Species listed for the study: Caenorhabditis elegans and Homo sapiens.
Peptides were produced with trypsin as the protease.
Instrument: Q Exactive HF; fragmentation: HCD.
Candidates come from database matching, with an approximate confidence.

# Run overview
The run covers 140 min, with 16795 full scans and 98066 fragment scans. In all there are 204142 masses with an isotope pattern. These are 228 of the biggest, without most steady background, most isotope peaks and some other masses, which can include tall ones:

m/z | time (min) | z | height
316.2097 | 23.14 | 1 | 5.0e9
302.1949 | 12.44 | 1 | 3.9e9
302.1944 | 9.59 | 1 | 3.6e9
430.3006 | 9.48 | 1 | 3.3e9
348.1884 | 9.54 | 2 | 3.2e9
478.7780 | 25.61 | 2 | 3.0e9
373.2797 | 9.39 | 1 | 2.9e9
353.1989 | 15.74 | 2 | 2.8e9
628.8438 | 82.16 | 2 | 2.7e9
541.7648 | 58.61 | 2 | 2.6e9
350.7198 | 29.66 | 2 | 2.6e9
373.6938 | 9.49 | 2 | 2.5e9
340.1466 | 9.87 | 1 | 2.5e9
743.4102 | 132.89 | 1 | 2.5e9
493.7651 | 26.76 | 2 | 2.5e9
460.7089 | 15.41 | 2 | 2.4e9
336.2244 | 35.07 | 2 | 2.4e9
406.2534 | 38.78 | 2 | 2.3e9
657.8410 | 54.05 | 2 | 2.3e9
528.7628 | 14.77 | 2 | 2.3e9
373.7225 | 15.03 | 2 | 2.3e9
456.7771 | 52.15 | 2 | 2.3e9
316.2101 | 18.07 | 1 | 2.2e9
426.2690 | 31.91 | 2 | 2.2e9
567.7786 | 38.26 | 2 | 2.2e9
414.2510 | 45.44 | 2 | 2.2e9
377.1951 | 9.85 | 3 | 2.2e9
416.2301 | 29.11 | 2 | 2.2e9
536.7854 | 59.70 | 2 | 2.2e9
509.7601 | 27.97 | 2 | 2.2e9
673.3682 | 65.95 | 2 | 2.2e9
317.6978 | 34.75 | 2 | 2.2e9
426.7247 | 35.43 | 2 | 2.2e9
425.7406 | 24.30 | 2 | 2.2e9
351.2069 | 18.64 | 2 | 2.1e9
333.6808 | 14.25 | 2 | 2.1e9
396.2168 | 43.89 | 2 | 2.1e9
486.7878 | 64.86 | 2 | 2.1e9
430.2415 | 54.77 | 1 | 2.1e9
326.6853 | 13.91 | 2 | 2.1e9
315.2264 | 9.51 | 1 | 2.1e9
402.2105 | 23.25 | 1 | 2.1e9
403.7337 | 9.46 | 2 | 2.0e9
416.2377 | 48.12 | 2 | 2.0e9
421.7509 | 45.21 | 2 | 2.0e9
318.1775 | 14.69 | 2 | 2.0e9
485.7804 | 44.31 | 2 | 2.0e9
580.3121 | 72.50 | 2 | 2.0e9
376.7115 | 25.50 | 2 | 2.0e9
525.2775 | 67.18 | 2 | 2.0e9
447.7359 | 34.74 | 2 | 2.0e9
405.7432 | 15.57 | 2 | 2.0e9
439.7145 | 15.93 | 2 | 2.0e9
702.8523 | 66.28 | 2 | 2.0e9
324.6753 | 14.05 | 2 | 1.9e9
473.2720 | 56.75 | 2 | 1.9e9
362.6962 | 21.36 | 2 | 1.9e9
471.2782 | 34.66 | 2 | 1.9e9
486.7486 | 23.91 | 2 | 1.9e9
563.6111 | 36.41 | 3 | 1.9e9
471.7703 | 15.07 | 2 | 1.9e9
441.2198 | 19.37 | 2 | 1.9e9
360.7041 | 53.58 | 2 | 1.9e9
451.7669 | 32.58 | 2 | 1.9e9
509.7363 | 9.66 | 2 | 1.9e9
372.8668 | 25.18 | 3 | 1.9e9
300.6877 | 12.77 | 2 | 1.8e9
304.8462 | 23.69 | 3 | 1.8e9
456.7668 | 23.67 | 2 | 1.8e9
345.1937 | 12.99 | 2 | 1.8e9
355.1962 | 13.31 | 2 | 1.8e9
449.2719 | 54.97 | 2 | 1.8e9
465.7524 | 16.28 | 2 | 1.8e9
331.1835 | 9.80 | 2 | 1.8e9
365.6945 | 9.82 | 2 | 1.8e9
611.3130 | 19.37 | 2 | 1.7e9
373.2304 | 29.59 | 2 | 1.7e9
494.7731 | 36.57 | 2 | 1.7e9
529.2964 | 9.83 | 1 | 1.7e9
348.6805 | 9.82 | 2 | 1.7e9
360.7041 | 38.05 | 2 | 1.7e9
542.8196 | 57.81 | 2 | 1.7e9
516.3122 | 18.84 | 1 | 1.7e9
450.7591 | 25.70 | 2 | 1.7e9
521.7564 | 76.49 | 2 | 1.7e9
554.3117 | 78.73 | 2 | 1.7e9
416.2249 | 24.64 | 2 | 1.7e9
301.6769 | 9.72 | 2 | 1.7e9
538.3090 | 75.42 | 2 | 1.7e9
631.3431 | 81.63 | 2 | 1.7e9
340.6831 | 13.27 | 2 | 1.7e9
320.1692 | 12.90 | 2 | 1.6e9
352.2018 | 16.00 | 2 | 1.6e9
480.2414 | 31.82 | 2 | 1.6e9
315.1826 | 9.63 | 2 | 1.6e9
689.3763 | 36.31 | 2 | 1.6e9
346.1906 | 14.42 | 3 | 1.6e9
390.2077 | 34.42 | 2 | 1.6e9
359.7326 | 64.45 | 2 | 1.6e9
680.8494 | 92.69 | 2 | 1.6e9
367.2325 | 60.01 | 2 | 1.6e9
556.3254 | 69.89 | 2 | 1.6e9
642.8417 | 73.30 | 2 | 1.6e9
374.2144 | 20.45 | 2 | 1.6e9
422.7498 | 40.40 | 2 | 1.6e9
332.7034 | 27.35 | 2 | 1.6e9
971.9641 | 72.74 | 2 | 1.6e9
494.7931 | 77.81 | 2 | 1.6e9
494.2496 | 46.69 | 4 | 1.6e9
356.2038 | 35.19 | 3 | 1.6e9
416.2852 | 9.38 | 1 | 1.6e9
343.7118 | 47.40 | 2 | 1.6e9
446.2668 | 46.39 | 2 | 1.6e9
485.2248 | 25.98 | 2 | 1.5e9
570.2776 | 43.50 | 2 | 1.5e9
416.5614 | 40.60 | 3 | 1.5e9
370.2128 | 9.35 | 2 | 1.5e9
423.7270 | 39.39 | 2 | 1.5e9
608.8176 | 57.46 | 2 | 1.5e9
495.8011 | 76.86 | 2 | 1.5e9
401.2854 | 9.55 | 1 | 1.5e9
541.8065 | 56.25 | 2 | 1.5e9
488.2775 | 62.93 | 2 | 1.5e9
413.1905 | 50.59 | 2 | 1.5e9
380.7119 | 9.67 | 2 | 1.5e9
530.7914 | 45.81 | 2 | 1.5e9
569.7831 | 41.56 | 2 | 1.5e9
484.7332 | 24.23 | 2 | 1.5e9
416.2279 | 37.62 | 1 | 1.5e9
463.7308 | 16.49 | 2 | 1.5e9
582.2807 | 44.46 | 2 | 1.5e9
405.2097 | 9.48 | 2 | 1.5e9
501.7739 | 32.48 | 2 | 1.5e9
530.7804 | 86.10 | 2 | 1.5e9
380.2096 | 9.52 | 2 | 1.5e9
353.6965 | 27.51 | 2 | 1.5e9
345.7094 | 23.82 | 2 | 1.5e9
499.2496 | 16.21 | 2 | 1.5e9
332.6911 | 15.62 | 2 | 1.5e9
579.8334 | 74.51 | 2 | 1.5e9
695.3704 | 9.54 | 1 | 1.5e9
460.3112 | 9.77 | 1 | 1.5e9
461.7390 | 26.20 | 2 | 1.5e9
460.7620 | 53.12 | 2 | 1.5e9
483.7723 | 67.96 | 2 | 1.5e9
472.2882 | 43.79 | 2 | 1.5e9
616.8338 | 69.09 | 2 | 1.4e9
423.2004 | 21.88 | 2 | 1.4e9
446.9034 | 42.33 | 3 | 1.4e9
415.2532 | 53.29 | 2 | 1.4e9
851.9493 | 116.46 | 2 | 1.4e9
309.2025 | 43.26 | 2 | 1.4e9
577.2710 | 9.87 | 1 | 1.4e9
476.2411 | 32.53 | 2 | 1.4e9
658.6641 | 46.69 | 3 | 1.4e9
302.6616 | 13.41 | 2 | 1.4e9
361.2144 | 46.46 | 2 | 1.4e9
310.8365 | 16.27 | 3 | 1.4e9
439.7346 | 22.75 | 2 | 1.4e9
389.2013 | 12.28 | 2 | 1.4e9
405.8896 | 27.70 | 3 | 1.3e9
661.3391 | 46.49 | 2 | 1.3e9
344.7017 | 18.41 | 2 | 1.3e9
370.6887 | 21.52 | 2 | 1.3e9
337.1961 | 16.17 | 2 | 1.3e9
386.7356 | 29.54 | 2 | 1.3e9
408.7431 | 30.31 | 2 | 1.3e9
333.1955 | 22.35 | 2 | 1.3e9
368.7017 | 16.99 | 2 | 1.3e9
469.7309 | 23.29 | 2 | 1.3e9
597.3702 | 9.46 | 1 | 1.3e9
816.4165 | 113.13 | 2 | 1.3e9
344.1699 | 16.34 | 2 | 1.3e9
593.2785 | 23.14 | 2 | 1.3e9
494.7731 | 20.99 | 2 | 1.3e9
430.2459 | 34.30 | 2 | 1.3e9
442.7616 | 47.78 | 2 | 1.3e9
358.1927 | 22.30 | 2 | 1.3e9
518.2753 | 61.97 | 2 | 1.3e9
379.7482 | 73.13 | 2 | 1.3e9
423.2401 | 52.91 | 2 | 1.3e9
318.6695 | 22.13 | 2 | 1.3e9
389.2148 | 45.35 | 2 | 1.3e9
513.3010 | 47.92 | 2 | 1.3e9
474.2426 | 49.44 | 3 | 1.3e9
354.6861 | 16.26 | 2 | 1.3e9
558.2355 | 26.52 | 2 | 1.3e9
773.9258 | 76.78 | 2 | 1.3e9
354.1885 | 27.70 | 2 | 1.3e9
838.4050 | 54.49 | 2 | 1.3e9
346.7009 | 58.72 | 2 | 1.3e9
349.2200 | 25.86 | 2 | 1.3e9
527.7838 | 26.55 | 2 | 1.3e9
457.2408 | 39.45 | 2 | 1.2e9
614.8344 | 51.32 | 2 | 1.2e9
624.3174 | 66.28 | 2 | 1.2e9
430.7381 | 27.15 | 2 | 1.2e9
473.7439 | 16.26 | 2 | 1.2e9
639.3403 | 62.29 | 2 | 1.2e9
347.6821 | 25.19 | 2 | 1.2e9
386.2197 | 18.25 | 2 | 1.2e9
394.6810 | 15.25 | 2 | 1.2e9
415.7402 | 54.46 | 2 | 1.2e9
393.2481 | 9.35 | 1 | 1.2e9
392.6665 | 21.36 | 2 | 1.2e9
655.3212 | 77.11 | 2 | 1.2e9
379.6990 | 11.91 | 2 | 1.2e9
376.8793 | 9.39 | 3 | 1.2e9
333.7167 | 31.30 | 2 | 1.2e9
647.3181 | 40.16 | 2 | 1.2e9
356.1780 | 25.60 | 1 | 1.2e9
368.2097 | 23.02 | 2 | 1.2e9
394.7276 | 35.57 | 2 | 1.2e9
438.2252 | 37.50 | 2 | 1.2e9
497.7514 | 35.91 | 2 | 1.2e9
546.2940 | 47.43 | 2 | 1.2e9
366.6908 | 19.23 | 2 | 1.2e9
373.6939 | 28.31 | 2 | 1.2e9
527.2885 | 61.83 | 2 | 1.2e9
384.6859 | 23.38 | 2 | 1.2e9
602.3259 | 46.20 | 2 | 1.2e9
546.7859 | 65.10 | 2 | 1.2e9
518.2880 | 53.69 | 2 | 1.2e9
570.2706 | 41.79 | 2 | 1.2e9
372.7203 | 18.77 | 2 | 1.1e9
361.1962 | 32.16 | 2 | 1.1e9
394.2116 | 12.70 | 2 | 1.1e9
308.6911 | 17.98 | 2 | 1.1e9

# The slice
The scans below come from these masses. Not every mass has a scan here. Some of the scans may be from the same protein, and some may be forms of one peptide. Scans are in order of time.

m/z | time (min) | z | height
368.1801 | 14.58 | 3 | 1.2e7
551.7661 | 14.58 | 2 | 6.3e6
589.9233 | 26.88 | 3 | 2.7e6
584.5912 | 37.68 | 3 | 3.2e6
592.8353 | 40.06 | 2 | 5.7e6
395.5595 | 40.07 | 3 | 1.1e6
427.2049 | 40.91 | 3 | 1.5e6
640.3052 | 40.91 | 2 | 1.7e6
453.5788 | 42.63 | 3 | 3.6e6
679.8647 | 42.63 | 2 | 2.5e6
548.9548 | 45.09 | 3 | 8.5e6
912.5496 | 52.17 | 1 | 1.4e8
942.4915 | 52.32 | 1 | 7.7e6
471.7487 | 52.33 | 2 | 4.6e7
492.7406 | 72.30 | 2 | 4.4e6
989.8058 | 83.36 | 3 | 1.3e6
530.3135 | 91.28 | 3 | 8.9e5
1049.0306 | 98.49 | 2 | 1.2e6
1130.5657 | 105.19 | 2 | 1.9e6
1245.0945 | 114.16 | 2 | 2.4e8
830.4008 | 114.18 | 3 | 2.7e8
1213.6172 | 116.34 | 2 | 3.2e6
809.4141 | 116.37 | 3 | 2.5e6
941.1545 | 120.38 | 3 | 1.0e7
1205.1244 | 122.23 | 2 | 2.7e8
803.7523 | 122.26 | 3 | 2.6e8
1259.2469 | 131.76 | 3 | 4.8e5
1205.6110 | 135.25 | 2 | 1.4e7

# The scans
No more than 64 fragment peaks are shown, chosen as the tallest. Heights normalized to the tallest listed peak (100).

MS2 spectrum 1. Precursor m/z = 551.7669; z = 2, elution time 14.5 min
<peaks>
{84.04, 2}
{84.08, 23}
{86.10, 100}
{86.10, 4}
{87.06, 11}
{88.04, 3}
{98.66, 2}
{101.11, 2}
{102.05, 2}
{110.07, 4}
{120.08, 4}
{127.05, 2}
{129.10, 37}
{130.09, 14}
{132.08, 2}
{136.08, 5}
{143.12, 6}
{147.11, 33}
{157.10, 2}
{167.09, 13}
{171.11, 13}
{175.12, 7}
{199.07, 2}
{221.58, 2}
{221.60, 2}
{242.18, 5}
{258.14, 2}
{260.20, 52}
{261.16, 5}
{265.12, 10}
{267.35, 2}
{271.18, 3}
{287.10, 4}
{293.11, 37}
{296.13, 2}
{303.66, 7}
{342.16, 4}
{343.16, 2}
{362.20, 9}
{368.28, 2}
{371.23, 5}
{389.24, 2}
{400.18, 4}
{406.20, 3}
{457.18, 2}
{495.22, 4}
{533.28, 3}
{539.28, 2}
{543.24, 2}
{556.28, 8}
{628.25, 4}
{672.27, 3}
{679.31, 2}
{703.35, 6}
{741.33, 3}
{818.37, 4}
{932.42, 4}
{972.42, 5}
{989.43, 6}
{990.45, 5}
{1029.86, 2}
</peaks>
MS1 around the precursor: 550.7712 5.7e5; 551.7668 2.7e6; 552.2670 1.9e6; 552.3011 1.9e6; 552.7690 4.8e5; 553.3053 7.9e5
Candidate peptides:
1. LGNDFH(+57.02)TNK, probability 0.90
Source protein: Small ribosomal subunit protein eS17 (RPS17, P08708, Homo sapiens)
Peak labels: 86.10 (imm. L/I); 129.10 (y1-H2O); 147.11 (y1); 84.08 (imm. K-NH3); 130.09 (y1-NH3); 171.11 (b2); 87.06 (imm. N); 362.20 (y3); 556.28 (y4); 989.43 (y8); 143.12 (a2); 703.35 (y5); 972.42 (y8-NH3); 261.16 (y2); 400.18 (b4); 495.22 (y8^2+); 110.07 (imm. H); 818.37 (y6); 342.16 (internal-FH(+57.02)); 932.42 (y7); 287.10 (internal-GND); 120.08 (imm. F); 88.04 (imm. D); 741.33 (b6); 296.13 (internal-H(+57.02)T); 457.18 (internal-DFH(+57.02)); 101.11 (imm. K)

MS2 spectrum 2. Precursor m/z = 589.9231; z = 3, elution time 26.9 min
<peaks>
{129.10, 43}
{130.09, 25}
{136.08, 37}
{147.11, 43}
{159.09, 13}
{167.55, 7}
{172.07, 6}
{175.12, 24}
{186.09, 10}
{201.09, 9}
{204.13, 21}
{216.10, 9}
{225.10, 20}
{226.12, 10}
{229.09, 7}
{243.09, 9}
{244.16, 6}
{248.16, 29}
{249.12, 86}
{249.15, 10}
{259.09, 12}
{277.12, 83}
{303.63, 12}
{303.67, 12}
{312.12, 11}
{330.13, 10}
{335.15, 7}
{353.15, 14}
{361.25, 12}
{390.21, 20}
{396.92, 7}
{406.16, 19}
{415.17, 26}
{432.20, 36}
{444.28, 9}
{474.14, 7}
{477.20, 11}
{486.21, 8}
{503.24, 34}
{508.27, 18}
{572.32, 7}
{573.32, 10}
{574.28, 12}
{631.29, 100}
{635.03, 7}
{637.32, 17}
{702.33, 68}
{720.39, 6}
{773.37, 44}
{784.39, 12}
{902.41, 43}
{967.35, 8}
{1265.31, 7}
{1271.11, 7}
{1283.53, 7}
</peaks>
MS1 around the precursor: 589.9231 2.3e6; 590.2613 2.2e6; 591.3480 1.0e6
Candidate peptides:
1. SQHSSGNGNDFEM(+15.99)ITK, probability 0.99
Source protein: Translocation protein SEC62 (SEC62, Q99442, Homo sapiens)
Peak labels: 129.10 (y1-H2O); 147.11 (y1); 248.16 (y2); 130.09 (y1-NH3); 508.27 (y4); 637.32 (y5); 353.15 (b3); 784.39 (y6); 361.25 (y3); 573.32 (y5-CH4SO); 216.10 (b2); 444.28 (y4-CH4SO); 967.35 (b10-NH3); 335.15 (b3-H2O); 720.39 (y6-CH4SO)
Probable co-eluting peptide: FEEAAGAAPC(+57.02)R/2 at m/z 589.77, with 175.12 (y1); 277.12 (b2); 406.16 (b3); 432.20 (y3); 477.20 (b4); 503.24 (y4); 631.29 (y6); 702.33 (y7); 773.37 (y8); 902.41 (y9)

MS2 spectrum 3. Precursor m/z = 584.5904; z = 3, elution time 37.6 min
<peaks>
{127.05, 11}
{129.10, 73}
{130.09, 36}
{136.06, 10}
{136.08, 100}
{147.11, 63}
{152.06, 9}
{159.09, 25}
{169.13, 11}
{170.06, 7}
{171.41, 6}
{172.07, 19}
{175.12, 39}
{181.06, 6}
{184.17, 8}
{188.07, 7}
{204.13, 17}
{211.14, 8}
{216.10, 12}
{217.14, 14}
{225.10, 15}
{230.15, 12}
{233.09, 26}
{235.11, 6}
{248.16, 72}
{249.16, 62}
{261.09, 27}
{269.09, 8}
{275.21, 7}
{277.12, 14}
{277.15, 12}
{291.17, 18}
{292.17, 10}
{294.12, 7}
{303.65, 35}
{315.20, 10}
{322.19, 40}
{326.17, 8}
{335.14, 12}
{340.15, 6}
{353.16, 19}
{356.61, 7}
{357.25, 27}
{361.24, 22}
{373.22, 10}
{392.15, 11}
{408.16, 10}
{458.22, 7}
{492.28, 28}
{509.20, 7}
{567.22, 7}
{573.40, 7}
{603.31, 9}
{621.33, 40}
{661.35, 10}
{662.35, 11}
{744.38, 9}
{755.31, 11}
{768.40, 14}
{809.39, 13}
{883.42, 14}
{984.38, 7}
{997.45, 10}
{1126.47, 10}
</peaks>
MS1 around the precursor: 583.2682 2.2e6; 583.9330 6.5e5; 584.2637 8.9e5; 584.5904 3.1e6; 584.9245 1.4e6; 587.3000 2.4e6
Compared with scan 2, this peptide measures about 16.00 Da lighter. Recurring here: that scan's b2, b3, y1, y2 and y3. Moved by the same mass: that scan's y4 to 492.28, y5 to 621.33, y6 to 768.40.
Candidate peptides:
1. SQHSSGNGNDFEMITK, probability 0.99
Source protein: Translocation protein SEC62 (SEC62, Q99442, Homo sapiens)
Peak labels: 129.10 (y1-H2O); 248.16 (y2); 147.11 (y1); 621.33 (y5); 130.09 (y1-NH3); 492.28 (y4); 361.24 (y3); 353.16 (b3); 883.42 (y7); 768.40 (y6); 230.15 (y2-H2O); 335.14 (b3-H2O); 216.10 (b2); 755.31 (b8); 392.15 (internal-DFE); 997.45 (y8); 408.16 (internal-FEM); 603.31 (y5-H2O); 567.22 (b6-NH3); 984.38 (b10); 509.20 (b5-H2O)

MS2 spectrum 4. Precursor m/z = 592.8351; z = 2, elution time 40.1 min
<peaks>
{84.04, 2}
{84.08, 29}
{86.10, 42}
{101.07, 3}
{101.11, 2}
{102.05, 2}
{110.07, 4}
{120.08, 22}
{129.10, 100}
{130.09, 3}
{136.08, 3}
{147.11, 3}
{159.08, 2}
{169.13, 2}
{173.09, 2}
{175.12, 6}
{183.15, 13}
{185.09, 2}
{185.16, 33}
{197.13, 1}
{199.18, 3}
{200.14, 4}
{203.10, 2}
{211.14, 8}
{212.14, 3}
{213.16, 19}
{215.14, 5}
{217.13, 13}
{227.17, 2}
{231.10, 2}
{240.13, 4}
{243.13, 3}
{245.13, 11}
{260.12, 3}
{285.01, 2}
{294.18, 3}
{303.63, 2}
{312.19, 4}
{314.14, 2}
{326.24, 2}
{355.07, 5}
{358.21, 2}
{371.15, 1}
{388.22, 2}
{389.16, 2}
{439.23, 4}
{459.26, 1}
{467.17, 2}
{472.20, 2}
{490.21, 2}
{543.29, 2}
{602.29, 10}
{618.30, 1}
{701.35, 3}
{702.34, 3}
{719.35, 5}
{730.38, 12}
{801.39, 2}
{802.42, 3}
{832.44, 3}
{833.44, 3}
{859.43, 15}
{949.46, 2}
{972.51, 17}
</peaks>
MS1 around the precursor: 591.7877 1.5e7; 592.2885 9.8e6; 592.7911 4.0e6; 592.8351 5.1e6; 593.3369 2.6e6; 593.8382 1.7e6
Candidate peptides:
1. VIIEKYYTR, probability 0.98
Source protein: Small ribosomal subunit protein eS17 (RPS17, P08708, Homo sapiens) (or a close relative)
Peak labels: 86.10 (imm. L/I); 185.16 (a2); 84.08 (imm. K-NH3); 213.16 (b2); 972.51 (y7); 859.43 (y6); 730.38 (y5); 602.29 (y4); 175.12 (y1); 439.23 (y3); 136.08 (imm. Y); 326.24 (b3); 84.04 (imm. E-H2O); 101.11 (imm. K); 102.05 (imm. E)

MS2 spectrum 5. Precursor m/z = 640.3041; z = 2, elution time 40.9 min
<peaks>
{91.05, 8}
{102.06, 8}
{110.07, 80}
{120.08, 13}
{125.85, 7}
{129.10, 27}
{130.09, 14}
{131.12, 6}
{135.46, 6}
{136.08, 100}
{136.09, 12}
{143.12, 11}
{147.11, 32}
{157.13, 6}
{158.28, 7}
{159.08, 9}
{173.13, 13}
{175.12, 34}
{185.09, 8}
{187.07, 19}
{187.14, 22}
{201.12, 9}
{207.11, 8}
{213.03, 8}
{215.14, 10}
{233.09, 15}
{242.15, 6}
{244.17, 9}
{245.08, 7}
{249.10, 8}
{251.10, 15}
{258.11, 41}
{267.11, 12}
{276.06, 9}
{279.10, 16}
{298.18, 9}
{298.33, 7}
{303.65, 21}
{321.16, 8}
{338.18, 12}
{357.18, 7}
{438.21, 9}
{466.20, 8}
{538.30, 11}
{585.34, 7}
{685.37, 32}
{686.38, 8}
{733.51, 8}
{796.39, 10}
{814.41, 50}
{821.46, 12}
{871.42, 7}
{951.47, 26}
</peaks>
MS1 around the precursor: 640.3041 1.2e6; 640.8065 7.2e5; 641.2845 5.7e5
Candidate peptides:
1. ADAAHEFTVYR, probability 0.99
Source protein: BOS complex subunit NCLN (NCLN, Q969V3, Homo sapiens)
Peak labels: 136.08 (imm. Y); 110.07 (imm. H); 814.41 (y6); 258.11 (b3); 175.12 (y1); 685.37 (y5); 951.47 (y7); 187.07 (b2); 120.08 (imm. F); 173.13 (internal-TV-CO); 267.11 (internal-HE); 338.18 (y2); 538.30 (y4); 796.39 (y6-H2O); 201.12 (internal-TV); 159.08 (a2); 438.21 (a5); 249.10 (internal-HE-H2O); 466.20 (b5); 321.16 (y2-NH3); 102.06 (imm. E)

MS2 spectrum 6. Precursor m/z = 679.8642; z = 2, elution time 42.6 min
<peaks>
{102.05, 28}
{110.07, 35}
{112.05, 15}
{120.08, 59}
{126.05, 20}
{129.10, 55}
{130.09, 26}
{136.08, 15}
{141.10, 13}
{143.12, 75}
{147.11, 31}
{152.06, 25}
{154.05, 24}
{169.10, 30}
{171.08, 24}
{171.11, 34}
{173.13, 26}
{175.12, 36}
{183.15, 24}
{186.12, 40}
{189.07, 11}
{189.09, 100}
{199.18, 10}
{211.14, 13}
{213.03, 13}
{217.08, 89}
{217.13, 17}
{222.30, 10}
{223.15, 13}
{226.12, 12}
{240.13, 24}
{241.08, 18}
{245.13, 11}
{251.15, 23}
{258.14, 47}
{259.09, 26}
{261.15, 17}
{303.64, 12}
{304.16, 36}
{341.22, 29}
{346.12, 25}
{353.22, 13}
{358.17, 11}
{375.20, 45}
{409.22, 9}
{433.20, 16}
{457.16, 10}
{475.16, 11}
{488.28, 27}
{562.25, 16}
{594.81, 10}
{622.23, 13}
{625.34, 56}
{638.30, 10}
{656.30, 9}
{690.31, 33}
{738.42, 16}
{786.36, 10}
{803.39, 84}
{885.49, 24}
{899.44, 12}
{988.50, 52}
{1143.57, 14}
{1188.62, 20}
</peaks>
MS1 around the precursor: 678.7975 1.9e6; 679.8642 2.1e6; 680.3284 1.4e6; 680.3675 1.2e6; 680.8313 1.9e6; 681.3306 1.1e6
Candidate peptides:
1. GISIK(+57.02)LQEEER, probability 0.90
Source protein: Small ribosomal subunit protein eS17 (RPS17, P08708, Homo sapiens) (or a close relative)
Peak labels: 803.39 (y6); 143.12 (a2); 988.50 (y7); 258.14 (b3); 175.12 (y1); 304.16 (y2); 171.11 (b2); 690.31 (y5); 102.05 (imm. E); 240.13 (b3-H2O); 1188.62 (y9); 562.25 (y4); 433.20 (y3); 353.22 (b4-H2O); 594.81 (y9^2+); 786.36 (y6-NH3)

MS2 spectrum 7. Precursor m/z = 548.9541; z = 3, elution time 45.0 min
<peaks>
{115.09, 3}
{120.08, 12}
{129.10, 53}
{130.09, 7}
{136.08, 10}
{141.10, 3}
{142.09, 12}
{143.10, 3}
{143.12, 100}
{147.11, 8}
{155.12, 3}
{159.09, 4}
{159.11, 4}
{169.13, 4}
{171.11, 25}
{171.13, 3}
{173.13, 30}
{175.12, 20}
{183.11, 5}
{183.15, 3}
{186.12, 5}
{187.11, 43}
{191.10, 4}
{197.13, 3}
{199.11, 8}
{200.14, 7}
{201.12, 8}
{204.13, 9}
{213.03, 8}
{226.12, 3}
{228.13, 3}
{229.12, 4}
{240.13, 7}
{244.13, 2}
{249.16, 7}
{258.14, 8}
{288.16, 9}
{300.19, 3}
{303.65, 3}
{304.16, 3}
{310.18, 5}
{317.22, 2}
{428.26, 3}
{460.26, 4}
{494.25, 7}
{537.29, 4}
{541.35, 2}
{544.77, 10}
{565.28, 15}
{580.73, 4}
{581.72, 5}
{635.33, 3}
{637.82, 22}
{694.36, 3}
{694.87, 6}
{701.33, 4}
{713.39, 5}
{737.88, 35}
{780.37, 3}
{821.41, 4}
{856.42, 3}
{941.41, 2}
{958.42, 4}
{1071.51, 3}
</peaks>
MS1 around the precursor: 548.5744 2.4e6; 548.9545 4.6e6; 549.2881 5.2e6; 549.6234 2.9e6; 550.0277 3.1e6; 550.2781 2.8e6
Compared with scan 6, this peptide measures about 286.13 Da heavier. Shared peaks include that scan's b2, b3, y1 and y2. Moved by the same mass, divided by the ion's charge: scan 6's y9^2+ to 737.88 (y11^2+ here).
Candidate peptides:
1. GISIK(+58.01)LQEEERER, probability 0.75
2. none of these, probability 0.25
Source protein: Small ribosomal subunit protein eS17 (RPS17, P08708, Homo sapiens) (or a close relative), if the peptide is right
Peak labels: 143.12 (a2); 737.88 (y11^2+); 173.13 (internal-IS-CO); 171.11 (b2); 637.82 (y9^2+); 175.12 (y1); 544.77 (y8^2+); 201.12 (internal-IS); 258.14 (b3); 240.13 (b3-H2O); 183.11 (internal-IS-H2O); 958.42 (y7-NH3); 460.26 (y3); 694.36 (y10^2+); 1071.51 (y8-NH3); 300.19 (internal-IK(+58.01)); 304.16 (y2)

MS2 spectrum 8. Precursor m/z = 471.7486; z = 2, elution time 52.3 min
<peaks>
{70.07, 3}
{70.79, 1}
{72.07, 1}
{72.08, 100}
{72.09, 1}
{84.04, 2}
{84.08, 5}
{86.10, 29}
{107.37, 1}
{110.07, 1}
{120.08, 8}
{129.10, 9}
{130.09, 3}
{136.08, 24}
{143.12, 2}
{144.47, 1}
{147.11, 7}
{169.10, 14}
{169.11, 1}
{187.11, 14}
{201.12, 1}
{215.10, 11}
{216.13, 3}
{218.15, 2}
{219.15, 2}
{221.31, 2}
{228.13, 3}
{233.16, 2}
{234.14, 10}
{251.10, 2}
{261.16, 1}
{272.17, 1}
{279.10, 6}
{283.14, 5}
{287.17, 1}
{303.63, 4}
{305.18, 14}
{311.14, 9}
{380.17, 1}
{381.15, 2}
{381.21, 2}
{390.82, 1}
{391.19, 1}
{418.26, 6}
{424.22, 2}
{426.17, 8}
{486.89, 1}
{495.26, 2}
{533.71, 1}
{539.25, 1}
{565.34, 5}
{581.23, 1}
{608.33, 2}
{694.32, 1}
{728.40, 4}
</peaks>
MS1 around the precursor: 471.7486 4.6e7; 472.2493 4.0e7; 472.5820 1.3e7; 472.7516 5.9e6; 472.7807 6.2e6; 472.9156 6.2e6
Candidate peptides:
1. VDYFIASK, probability 0.99
Source protein: Translocation protein SEC62 (SEC62, Q99442, Homo sapiens)
Peak labels: 72.08 (imm. V); 86.10 (imm. L/I); 136.08 (imm. Y); 187.11 (a2); 305.18 (y3); 215.10 (b2); 234.14 (y2); 129.10 (y1-H2O); 311.14 (internal-YF); 120.08 (imm. F); 426.17 (internal-DYF); 147.11 (y1); 418.26 (y4); 279.10 (internal-DY); 283.14 (internal-YF-CO); 84.08 (imm. K-NH3); 565.34 (y5); 728.40 (y6); 216.13 (y2-H2O); 130.09 (y1-NH3); 233.16 (internal-FI-CO); 424.22 (internal-YFI); 251.10 (internal-DY-CO); 287.17 (y3-H2O); 539.25 (internal-DYFI); 201.12 (y4-NH3^2+); 261.16 (internal-FI)
Probable co-eluting peptide: AEHDQLLLNYAK/3 at m/z 472.25, with 218.15 (y2); 381.21 (y3); 495.26 (y4); 581.23 (b5); 694.32 (b6)

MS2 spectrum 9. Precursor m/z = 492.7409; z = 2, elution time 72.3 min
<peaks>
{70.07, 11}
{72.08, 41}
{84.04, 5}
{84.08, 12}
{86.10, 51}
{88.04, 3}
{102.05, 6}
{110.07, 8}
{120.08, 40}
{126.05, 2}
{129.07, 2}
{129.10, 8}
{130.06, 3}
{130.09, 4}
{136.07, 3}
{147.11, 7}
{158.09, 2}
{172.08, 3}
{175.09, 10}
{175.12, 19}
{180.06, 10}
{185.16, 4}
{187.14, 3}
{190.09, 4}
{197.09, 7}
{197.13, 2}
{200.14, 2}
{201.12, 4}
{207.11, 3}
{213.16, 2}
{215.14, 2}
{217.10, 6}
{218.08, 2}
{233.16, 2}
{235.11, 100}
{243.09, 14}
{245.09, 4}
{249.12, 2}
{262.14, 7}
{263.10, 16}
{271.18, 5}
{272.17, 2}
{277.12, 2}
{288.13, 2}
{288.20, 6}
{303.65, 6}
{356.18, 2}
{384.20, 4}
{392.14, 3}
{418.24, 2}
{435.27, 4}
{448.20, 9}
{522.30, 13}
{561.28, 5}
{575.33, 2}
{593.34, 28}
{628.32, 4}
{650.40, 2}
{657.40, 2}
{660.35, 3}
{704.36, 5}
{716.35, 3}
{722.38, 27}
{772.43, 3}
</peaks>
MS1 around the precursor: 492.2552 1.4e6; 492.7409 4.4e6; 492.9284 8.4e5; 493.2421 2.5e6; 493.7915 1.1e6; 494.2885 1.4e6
Candidate peptides:
1. DFEASFIR, probability 0.99
Source protein: RNA 3'-terminal phosphate cyclase-like protein (RCL1, Q9Y2P8, Homo sapiens)
Peak labels: 235.11 (a2); 86.10 (imm. L/I); 120.08 (imm. F); 593.34 (y5); 722.38 (y6); 175.12 (y1); 263.10 (b2); 522.30 (y4); 102.05 (imm. E); 288.20 (y2); 271.18 (y2-NH3); 84.04 (imm. E-H2O); 245.09 (b2-H2O); 435.27 (y3); 88.04 (a1); 392.14 (b3); 575.33 (y5-H2O); 249.12 (internal-FE-CO); 277.12 (internal-FE); 158.09 (y1-NH3); 418.24 (y3-NH3)

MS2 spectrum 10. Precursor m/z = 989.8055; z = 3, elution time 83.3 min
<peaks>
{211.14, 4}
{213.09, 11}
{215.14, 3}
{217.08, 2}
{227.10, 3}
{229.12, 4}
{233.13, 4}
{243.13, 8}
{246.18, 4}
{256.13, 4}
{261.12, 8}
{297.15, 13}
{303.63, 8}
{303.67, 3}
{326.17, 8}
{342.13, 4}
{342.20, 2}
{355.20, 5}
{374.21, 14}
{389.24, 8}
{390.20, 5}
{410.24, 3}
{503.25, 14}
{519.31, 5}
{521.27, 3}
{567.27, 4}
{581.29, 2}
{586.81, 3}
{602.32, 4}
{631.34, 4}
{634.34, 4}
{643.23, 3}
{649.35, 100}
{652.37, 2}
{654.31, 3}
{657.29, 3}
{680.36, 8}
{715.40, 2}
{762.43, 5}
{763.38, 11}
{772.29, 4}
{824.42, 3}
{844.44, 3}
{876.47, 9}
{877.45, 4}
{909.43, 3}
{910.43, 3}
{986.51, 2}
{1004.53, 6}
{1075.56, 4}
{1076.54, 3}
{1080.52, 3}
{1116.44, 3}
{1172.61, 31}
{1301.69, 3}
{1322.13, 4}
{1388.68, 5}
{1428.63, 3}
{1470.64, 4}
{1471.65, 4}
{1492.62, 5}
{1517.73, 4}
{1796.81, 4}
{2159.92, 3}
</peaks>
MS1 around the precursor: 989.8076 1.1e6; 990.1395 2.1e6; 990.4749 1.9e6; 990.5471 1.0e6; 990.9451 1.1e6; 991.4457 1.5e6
Candidate peptides:
1. IPDPSAVKPEDWDESEPAQIEDSSVVK, probability 0.99
Source protein: Calmegin (CLGN, O14967, Homo sapiens)
Peak labels: 1172.61 (y11); 297.15 (internal-PAQ); 763.38 (y7); 876.47 (y8); 326.17 (b3); 680.36 (b7); 1004.53 (y9); 355.20 (internal-KPE); 1388.68 (y13); 519.31 (y5); 1075.56 (y10); 567.27 (internal-PDPSAV); 1517.73 (y14); 256.13 (internal-PSA); 634.34 (y6); 246.18 (y2); 211.14 (b2); 342.13 (internal-PED); 643.23 (internal-PEDWD); 2159.92 (y19); 586.81 (y11^2+); 410.24 (internal-PAQI); 654.31 (internal-PAQIED); 986.51 (y9-H2O); 581.29 (b6)

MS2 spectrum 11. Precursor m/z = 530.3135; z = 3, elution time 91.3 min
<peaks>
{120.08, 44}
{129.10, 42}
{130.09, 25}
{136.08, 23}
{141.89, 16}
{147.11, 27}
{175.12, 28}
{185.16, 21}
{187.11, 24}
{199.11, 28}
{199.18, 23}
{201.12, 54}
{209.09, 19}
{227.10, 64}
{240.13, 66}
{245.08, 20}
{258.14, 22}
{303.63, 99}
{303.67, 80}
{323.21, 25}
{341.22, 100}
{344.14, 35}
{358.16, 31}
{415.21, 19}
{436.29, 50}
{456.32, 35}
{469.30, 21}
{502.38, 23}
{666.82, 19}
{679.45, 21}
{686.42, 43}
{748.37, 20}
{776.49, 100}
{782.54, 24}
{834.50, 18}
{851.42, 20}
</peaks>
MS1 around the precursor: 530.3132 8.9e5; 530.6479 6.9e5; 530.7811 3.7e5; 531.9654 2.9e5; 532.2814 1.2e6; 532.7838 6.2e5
Candidate peptides:
1. GSLLEDVVPPIKPPK, probability 0.90
Source protein: Calmegin (CLGN, O14967, Homo sapiens)
Peak labels: 341.22 (y3); 776.49 (y7); 240.13 (b3-H2O); 436.29 (internal-PPIK); 129.10 (y1-H2O); 344.14 (internal-EDV); 358.16 (internal-LED); 147.11 (y1); 130.09 (y1-NH3); 323.21 (y3-H2O); 258.14 (b3); 679.45 (y6); 469.30 (y4)

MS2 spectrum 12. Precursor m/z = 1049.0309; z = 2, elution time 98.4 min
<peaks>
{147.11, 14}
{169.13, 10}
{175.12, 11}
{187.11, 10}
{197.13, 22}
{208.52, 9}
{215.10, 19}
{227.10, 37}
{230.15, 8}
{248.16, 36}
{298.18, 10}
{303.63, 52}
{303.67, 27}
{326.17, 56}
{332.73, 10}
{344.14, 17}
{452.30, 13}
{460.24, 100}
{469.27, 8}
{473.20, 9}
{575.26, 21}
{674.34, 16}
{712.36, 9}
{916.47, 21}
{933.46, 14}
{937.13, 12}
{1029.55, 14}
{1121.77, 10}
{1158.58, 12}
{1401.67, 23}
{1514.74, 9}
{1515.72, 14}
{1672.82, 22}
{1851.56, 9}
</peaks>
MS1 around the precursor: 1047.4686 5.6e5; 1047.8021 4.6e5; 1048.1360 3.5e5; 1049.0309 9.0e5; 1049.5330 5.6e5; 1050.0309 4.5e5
Candidate peptides:
1. VPEVSALDQEIIEVDPDTK, probability 0.99
Source protein: Small ribosomal subunit protein eS17 (RPS17, P08708, Homo sapiens)
Peak labels: 460.24 (y4); 326.17 (b3); 227.10 (internal-PE); 248.16 (y2); 1401.67 (y12); 1672.82 (y15); 197.13 (b2); 575.26 (y5); 916.47 (y8); 215.10 (internal-VD); 344.14 (internal-EVD); 674.34 (y6); 1029.55 (y9); 147.11 (y1); 1158.58 (y10); 169.13 (a2); 298.18 (a3); 187.11 (internal-VS); 1514.74 (y13); 230.15 (y2-H2O)

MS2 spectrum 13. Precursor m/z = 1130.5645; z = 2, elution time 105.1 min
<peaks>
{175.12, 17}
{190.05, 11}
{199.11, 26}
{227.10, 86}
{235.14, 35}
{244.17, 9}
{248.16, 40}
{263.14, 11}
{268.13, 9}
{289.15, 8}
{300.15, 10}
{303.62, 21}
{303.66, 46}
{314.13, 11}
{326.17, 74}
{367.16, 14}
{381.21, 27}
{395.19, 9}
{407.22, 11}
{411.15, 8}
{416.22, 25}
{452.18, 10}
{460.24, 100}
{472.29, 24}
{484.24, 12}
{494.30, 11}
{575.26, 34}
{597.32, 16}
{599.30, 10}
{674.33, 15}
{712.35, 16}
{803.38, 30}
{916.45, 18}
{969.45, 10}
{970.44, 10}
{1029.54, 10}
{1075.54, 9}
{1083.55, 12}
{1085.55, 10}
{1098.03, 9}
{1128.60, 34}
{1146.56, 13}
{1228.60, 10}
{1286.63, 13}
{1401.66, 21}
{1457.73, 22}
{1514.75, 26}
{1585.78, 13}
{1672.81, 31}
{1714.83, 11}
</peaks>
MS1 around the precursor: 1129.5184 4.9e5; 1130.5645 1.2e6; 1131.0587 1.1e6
Relative to scan 12, this peptide measures about 163.07 Da heavier. The peaks in common include scan 12's y4, y5, y6, y8, y9, y12, y13 and y15.
Candidate peptides:
1. YVPEVSALDQEIIEVDPDTK, probability 0.99
Source protein: Small ribosomal subunit protein eS17 (RPS17, P08708, Homo sapiens)
Peak labels: 460.24 (y4); 326.17 (internal-VPE); 248.16 (y2); 235.14 (a2); 575.26 (y5); 1672.81 (y15); 803.38 (y7); 1514.75 (y13); 1457.73 (b13); 1401.66 (y12); 916.45 (y8); 597.32 (internal-PEVSAL); 674.33 (y6); 1286.63 (y11); 1585.78 (y14); 484.24 (internal-PEVSA); 314.13 (internal-PDT); 263.14 (b2); 1029.54 (y9); 300.15 (internal-ALD)

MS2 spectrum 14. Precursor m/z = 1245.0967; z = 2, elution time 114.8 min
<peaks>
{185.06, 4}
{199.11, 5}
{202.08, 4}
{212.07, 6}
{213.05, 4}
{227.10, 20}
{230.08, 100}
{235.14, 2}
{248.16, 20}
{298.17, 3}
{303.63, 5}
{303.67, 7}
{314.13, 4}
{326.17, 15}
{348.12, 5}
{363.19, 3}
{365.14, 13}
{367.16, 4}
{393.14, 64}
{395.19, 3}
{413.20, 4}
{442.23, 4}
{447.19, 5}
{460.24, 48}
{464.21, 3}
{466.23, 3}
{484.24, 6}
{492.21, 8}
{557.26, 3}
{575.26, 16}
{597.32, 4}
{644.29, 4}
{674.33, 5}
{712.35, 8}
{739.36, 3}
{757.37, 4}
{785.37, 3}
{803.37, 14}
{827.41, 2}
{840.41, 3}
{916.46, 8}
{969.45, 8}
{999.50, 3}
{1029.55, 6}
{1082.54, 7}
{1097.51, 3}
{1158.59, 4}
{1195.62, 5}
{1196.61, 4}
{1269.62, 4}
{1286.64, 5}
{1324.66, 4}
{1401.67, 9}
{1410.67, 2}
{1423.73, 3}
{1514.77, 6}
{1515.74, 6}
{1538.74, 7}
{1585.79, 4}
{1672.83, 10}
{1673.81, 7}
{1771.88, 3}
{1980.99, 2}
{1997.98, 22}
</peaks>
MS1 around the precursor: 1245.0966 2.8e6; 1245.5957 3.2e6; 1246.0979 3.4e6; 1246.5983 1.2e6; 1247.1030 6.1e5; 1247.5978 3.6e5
Compared with scan 13, this peptide measures about 229.06 Da heavier. Recurring here: that scan's y7, y8, y9, y11, y12, y13, y14 and y15. Shifted by that mass: that scan's b2 to 492.21 (b4 here).
Candidate peptides:
1. DNYVPEVSALDQEIIEVDPDTK, probability 0.99
Source protein: Small ribosomal subunit protein eS17 (RPS17, P08708, Homo sapiens)
Peak labels: 230.08 (b2); 393.14 (b3); 460.24 (y4); 1997.98 (y18); 227.10 (internal-PE); 248.16 (y2); 575.26 (y5); 326.17 (internal-VPE); 803.37 (y7); 365.14 (a3); 1672.83 (y15); 1401.67 (y12); 916.46 (y8); 492.21 (b4); 212.07 (b2-H2O); 484.24 (internal-PEVSA); 1514.77 (y13); 1029.55 (y9); 199.11 (internal-PE-CO); 1286.64 (y11); 674.33 (y6); 1269.62 (y11-NH3); 1585.79 (y14); 1158.59 (y10); 314.13 (internal-PDT); 597.32 (internal-PEVSAL); 213.05 (b2-NH3); 202.08 (a2); 413.20 (internal-PEVS); 442.23 (y4-H2O); 557.26 (y5-H2O); 464.21 (a4); 785.37 (y7-H2O); 1771.88 (y16); 363.19 (y3); 999.50 (y18^2+)

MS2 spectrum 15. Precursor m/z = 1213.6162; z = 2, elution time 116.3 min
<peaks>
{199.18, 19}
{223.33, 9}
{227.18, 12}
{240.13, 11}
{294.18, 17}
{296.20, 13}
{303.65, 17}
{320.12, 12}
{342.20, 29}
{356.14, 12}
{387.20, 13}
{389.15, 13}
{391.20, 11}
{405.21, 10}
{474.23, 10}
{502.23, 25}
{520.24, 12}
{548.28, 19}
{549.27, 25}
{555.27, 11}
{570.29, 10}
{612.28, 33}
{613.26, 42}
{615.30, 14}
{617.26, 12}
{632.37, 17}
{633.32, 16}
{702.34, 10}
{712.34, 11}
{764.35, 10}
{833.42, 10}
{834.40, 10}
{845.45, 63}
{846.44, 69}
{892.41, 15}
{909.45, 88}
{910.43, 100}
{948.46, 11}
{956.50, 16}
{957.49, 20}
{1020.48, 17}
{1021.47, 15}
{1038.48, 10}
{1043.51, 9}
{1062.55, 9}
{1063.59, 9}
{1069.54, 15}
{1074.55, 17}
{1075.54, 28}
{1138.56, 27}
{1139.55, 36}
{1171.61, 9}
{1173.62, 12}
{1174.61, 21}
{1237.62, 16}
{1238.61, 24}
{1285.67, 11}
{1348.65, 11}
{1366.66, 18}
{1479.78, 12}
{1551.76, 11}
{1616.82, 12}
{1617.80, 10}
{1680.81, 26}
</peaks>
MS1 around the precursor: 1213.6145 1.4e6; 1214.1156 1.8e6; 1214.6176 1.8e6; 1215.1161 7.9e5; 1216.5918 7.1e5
Candidate peptides:
1. LLDFGSLSNLQVTQPTVGM(+15.99)N(+0.98)FK, probability 0.90
Source protein: Small ribosomal subunit protein eS17 (RPS17, P08708, Homo sapiens)
Peak labels: 910.43 (y8); 846.44 (y8-CH4SO); 613.26 (y5); 1139.55 (y10); 342.20 (b3); 1075.54 (y10-CH4SO); 1680.81 (y15); 549.27 (y5-CH4SO); 502.23 (internal-PTVGM(+15.99)); 1238.61 (y11); 1174.61 (y11-CH4SO); 199.18 (a2); 1366.66 (y12); 294.18 (y2); 1020.48 (y9-H2O); 633.32 (b6); 1021.47 (y9-NH3); 892.41 (y8-H2O); 615.30 (b6-H2O); 617.26 (internal-PTVGM(+15.99)N(+0.98)); 1616.82 (y15-CH4SO); 320.12 (internal-DFG); 227.18 (b2); 712.34 (y6); 391.20 (y3-H2O); 1348.65 (y12-H2O); 1038.48 (y9); 405.21 (internal-FGSL); 1171.61 (b11-NH3)

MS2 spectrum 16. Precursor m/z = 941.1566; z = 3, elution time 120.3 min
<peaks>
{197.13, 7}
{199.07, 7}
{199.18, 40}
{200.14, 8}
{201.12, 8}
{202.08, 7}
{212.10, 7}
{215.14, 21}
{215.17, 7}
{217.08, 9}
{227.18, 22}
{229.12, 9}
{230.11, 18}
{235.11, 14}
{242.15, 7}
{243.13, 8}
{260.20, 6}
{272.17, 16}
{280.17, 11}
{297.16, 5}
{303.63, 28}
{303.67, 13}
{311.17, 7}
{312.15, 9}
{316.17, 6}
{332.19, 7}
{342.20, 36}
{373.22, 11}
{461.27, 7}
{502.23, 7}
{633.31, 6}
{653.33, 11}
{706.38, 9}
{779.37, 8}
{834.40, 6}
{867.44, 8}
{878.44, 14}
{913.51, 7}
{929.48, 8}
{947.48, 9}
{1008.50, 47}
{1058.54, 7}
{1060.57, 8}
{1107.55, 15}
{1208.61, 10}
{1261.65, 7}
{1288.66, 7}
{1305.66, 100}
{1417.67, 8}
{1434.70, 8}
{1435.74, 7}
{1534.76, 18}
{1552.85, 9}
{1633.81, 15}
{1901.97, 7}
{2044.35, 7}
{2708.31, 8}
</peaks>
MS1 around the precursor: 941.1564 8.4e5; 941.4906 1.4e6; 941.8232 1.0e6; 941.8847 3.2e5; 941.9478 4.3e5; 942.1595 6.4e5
Against scan 15, the neutral mass is about 395.23 Da heavier. Recurring here: scan 15's b2, b3 and b6. Moved by the same mass: that scan's y5 to 1008.50 (y8 here), y6 to 1107.55 (y9 here), y8 to 1305.66 (y11 here), y10 to 1534.76 (y13 here), y11 to 1633.81 (y14 here).
Candidate peptides:
1. LLDFGSLSNLQVTQPTVGMNFK(+58.01)TPR, probability 0.75
2. none of these, probability 0.25
Source protein: Small ribosomal subunit protein eS17 (RPS17, P08708, Homo sapiens), if the peptide is right
Peak labels: 1305.66 (y11); 1008.50 (y8); 199.18 (a2); 342.20 (b3); 227.18 (b2); 1534.76 (y13); 230.11 (internal-TQ); 272.17 (y2); 1107.55 (y9); 1633.81 (y14); 373.22 (y3); 653.33 (y11^2+); 280.17 (y4^2+); 1208.61 (y10); 706.38 (y5); 229.12 (internal-LD); 947.48 (b9); 201.12 (internal-SL); 1060.57 (b10); 929.48 (b9-H2O); 242.15 (internal-LQ); 202.08 (internal-SN); 212.10 (internal-TQ-H2O); 1288.66 (y11-NH3); 633.31 (b6)

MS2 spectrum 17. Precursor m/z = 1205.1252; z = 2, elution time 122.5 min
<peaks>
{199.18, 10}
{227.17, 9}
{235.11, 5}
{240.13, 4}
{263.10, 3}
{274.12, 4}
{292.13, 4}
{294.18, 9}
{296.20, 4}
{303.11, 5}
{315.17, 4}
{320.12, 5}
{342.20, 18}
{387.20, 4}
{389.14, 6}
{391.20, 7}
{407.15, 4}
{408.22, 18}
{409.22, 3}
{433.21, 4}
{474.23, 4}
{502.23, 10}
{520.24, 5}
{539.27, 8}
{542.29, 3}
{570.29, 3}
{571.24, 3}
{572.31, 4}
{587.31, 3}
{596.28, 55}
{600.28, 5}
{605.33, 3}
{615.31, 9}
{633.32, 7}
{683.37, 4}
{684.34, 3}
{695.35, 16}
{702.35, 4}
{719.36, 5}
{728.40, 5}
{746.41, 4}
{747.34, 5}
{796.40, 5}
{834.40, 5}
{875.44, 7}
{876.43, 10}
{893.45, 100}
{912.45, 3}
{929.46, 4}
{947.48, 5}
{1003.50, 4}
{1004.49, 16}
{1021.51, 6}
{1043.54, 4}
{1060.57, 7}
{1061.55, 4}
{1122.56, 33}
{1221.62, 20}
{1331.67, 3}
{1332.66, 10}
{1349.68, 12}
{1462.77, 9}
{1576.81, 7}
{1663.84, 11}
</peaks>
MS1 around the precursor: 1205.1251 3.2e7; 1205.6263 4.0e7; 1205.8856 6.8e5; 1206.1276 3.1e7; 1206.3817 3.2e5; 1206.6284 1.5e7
Compared with scan 15, this peptide measures about 16.98 Da lighter. Recurring here: scan 15's b2, b3, b6 and y2. Moved by the same mass: that scan's y5 to 596.28, y6 to 695.35, y8 to 893.45, y9 to 1021.51, y10 to 1122.56.
Candidate peptides:
1. LLDFGSLSNLQVTQPTVGMNFK, probability 0.99
Source protein: Small ribosomal subunit protein eS17 (RPS17, P08708, Homo sapiens)
Peak labels: 893.45 (y8); 596.28 (y5); 1122.56 (y10); 1221.62 (y11); 342.20 (b3); 408.22 (y3); 695.35 (y6); 1004.49 (y9-NH3); 1349.68 (y12); 1663.84 (y15); 1332.66 (y12-NH3); 199.18 (a2); 876.43 (y8-NH3); 294.18 (y2); 615.31 (b6-H2O); 1462.77 (y13); 227.17 (b2); 539.27 (y4); 875.44 (y8-H2O); 633.32 (b6); 391.20 (y3-NH3); 1060.57 (b10); 1576.81 (y14); 1021.51 (y9); 796.40 (y7); 303.11 (internal-GMN); 600.28 (internal-PTVGMN); 728.40 (b7-H2O); 947.48 (b9); 235.11 (internal-DF-CO); 320.12 (internal-DFG); 746.41 (b7); 1003.50 (y9-H2O); 315.17 (internal-LSN); 1043.54 (b10-NH3); 274.12 (internal-FGS-H2O); 929.46 (b9-H2O); 407.15 (internal-DFGS); 292.13 (internal-FGS); 433.21 (internal-LDFG); 263.10 (internal-DF); 1331.67 (y12-H2O); 605.33 (a6)

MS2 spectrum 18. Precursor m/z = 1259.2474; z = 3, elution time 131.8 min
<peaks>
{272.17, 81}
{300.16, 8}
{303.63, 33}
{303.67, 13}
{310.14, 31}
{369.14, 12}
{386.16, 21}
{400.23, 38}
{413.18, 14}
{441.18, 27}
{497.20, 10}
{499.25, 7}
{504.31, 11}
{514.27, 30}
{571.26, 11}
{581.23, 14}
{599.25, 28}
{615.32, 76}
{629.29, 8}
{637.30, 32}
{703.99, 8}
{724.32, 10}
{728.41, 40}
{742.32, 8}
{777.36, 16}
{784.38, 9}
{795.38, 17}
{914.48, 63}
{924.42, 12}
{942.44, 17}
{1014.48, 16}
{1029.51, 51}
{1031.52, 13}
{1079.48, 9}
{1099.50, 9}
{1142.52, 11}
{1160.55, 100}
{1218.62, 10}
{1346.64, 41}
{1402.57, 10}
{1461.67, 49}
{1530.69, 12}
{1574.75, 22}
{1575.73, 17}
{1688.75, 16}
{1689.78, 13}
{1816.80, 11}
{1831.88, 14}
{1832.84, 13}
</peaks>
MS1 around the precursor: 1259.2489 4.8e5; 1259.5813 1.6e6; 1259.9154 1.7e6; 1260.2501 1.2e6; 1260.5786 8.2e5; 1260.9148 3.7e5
Candidate peptides:
1. GTPPDMPVFTEQM(+15.99)QIQQEQLDSVMDWLTNQPR, probability 0.99
Source protein: BOS complex subunit NCLN (NCLN, Q969V3, Homo sapiens)
Peak labels: 1160.55 (y9); 272.17 (y2); 615.32 (y5); 914.48 (y7); 1029.51 (y8); 1461.67 (y12); 1346.64 (y11); 728.41 (y6); 400.23 (y3); 637.30 (internal-PPDMPV); 310.14 (internal-PPD); 514.27 (y4); 599.25 (b6); 441.18 (internal-PPDM); 1574.75 (y13); 386.16 (internal-QQE); 795.38 (b8); 942.44 (b9); 1688.75 (b15); 777.36 (b8-H2O); 581.23 (b6-H2O); 1831.88 (y15); 924.42 (b9-H2O); 1816.80 (b16); 499.25 (internal-IQQE)

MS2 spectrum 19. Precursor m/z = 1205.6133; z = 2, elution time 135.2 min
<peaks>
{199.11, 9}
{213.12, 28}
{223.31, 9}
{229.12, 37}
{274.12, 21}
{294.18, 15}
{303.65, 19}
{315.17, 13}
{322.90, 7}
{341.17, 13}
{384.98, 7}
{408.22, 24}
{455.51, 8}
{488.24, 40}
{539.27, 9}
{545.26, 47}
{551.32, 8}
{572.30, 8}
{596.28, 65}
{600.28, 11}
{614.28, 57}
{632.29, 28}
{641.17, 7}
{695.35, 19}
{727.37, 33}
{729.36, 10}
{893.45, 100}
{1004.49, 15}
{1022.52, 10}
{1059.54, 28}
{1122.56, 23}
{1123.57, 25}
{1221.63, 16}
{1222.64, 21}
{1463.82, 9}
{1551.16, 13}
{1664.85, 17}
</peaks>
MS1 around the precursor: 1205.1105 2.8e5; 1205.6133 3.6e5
Compared with scan 17, this peptide measures about 0.98 Da heavier. The peaks in common include that scan's y2, y3, y4, y5, y6, y8, y10 and y11. Shifted by that mass: scan 17's y15 to 1664.85.
Candidate peptides:
1. LLDFGSLSN(+0.98)LQVTQPTVGMNFK, probability 0.60
2. LLDFGSLSNLQ(+0.98)VTQPTVGMNFK, probability 0.25
The fragments leave the site open.
Source protein: Small ribosomal subunit protein eS17 (RPS17, P08708, Homo sapiens)
Peak labels for the leading candidate: 893.45 (y8); 596.28 (y5); 1123.57 (y10 isotope); 408.22 (y3); 1122.56 (y10); 1222.64 (y11 isotope); 695.35 (y6); 1664.85 (y15); 1221.63 (y11); 294.18 (y2); 1004.49 (y9-NH3); 539.27 (y4)

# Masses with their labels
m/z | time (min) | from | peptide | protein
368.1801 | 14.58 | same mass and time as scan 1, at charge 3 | LGNDFH(+57.02)TNK | RPS17
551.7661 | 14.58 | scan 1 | LGNDFH(+57.02)TNK | RPS17
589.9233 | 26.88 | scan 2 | SQHSSGNGNDFEM(+15.99)ITK | SEC62
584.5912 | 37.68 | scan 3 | SQHSSGNGNDFEMITK | SEC62
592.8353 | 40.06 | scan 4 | VIIEKYYTR | RPS17 (or a close relative)
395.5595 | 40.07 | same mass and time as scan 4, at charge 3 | VIIEKYYTR | RPS17 (or a close relative)
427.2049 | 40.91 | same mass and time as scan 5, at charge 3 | ADAAHEFTVYR | NCLN
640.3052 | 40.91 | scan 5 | ADAAHEFTVYR | NCLN
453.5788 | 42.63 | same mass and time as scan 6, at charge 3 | GISIK(+57.02)LQEEER | RPS17 (or a close relative)
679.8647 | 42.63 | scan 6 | GISIK(+57.02)LQEEER | RPS17 (or a close relative)
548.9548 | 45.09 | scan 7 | GISIK(+58.01)LQEEERER (uncertain) | RPS17 (or a close relative), if the peptide is right
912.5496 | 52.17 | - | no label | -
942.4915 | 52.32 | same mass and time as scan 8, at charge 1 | VDYFIASK | SEC62
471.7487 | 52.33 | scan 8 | VDYFIASK | SEC62
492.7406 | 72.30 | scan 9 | DFEASFIR | RCL1
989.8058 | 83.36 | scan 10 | IPDPSAVKPEDWDESEPAQIEDSSVVK | CLGN
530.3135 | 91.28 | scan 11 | GSLLEDVVPPIKPPK | CLGN
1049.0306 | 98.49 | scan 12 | VPEVSALDQEIIEVDPDTK | RPS17
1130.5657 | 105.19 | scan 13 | YVPEVSALDQEIIEVDPDTK | RPS17
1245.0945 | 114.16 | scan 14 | DNYVPEVSALDQEIIEVDPDTK | RPS17
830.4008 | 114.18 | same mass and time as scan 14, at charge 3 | DNYVPEVSALDQEIIEVDPDTK | RPS17
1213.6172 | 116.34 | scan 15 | LLDFGSLSNLQVTQPTVGM(+15.99)N(+0.98)FK | RPS17
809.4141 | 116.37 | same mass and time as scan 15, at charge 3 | LLDFGSLSNLQVTQPTVGM(+15.99)N(+0.98)FK | RPS17
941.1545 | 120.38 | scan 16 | LLDFGSLSNLQVTQPTVGMNFK(+58.01)TPR (uncertain) | RPS17, if the peptide is right
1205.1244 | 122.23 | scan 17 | LLDFGSLSNLQVTQPTVGMNFK | RPS17
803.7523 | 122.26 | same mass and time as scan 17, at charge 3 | LLDFGSLSNLQVTQPTVGMNFK | RPS17
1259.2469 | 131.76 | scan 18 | GTPPDMPVFTEQM(+15.99)QIQQEQLDSVMDWLTNQPR | NCLN
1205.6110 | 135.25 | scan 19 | LLDFGSLSN(+0.98)LQVTQPTVGMNFK (site uncertain) | RPS17

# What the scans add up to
- Scans 1, 4, 6, 12, 13, 14, 15, 17 and 19: 7 peptides of Small ribosomal subunit protein eS17 (RPS17, P08708, Homo sapiens). These scans cover residues 15-32, 68-78, 82-103 and 108-129 of its 135 residues. 2 of the peptides could also come from a close relative. Scans 7 and 16 may belong here too.
- Scans 2, 3 and 8: 2 peptides of Translocation protein SEC62 (SEC62, Q99442, Homo sapiens). These scans cover residues 44-51 and 353-368 of its 399 residues.
- Scans 5 and 18: 2 peptides of BOS complex subunit NCLN (NCLN, Q969V3, Homo sapiens). These scans cover residues 40-50 and 433-464 of its 563 residues.
- Scans 10 and 11: 2 peptides of Calmegin (CLGN, O14967, Homo sapiens). These scans cover residues 251-265 and 284-310 of its 610 residues.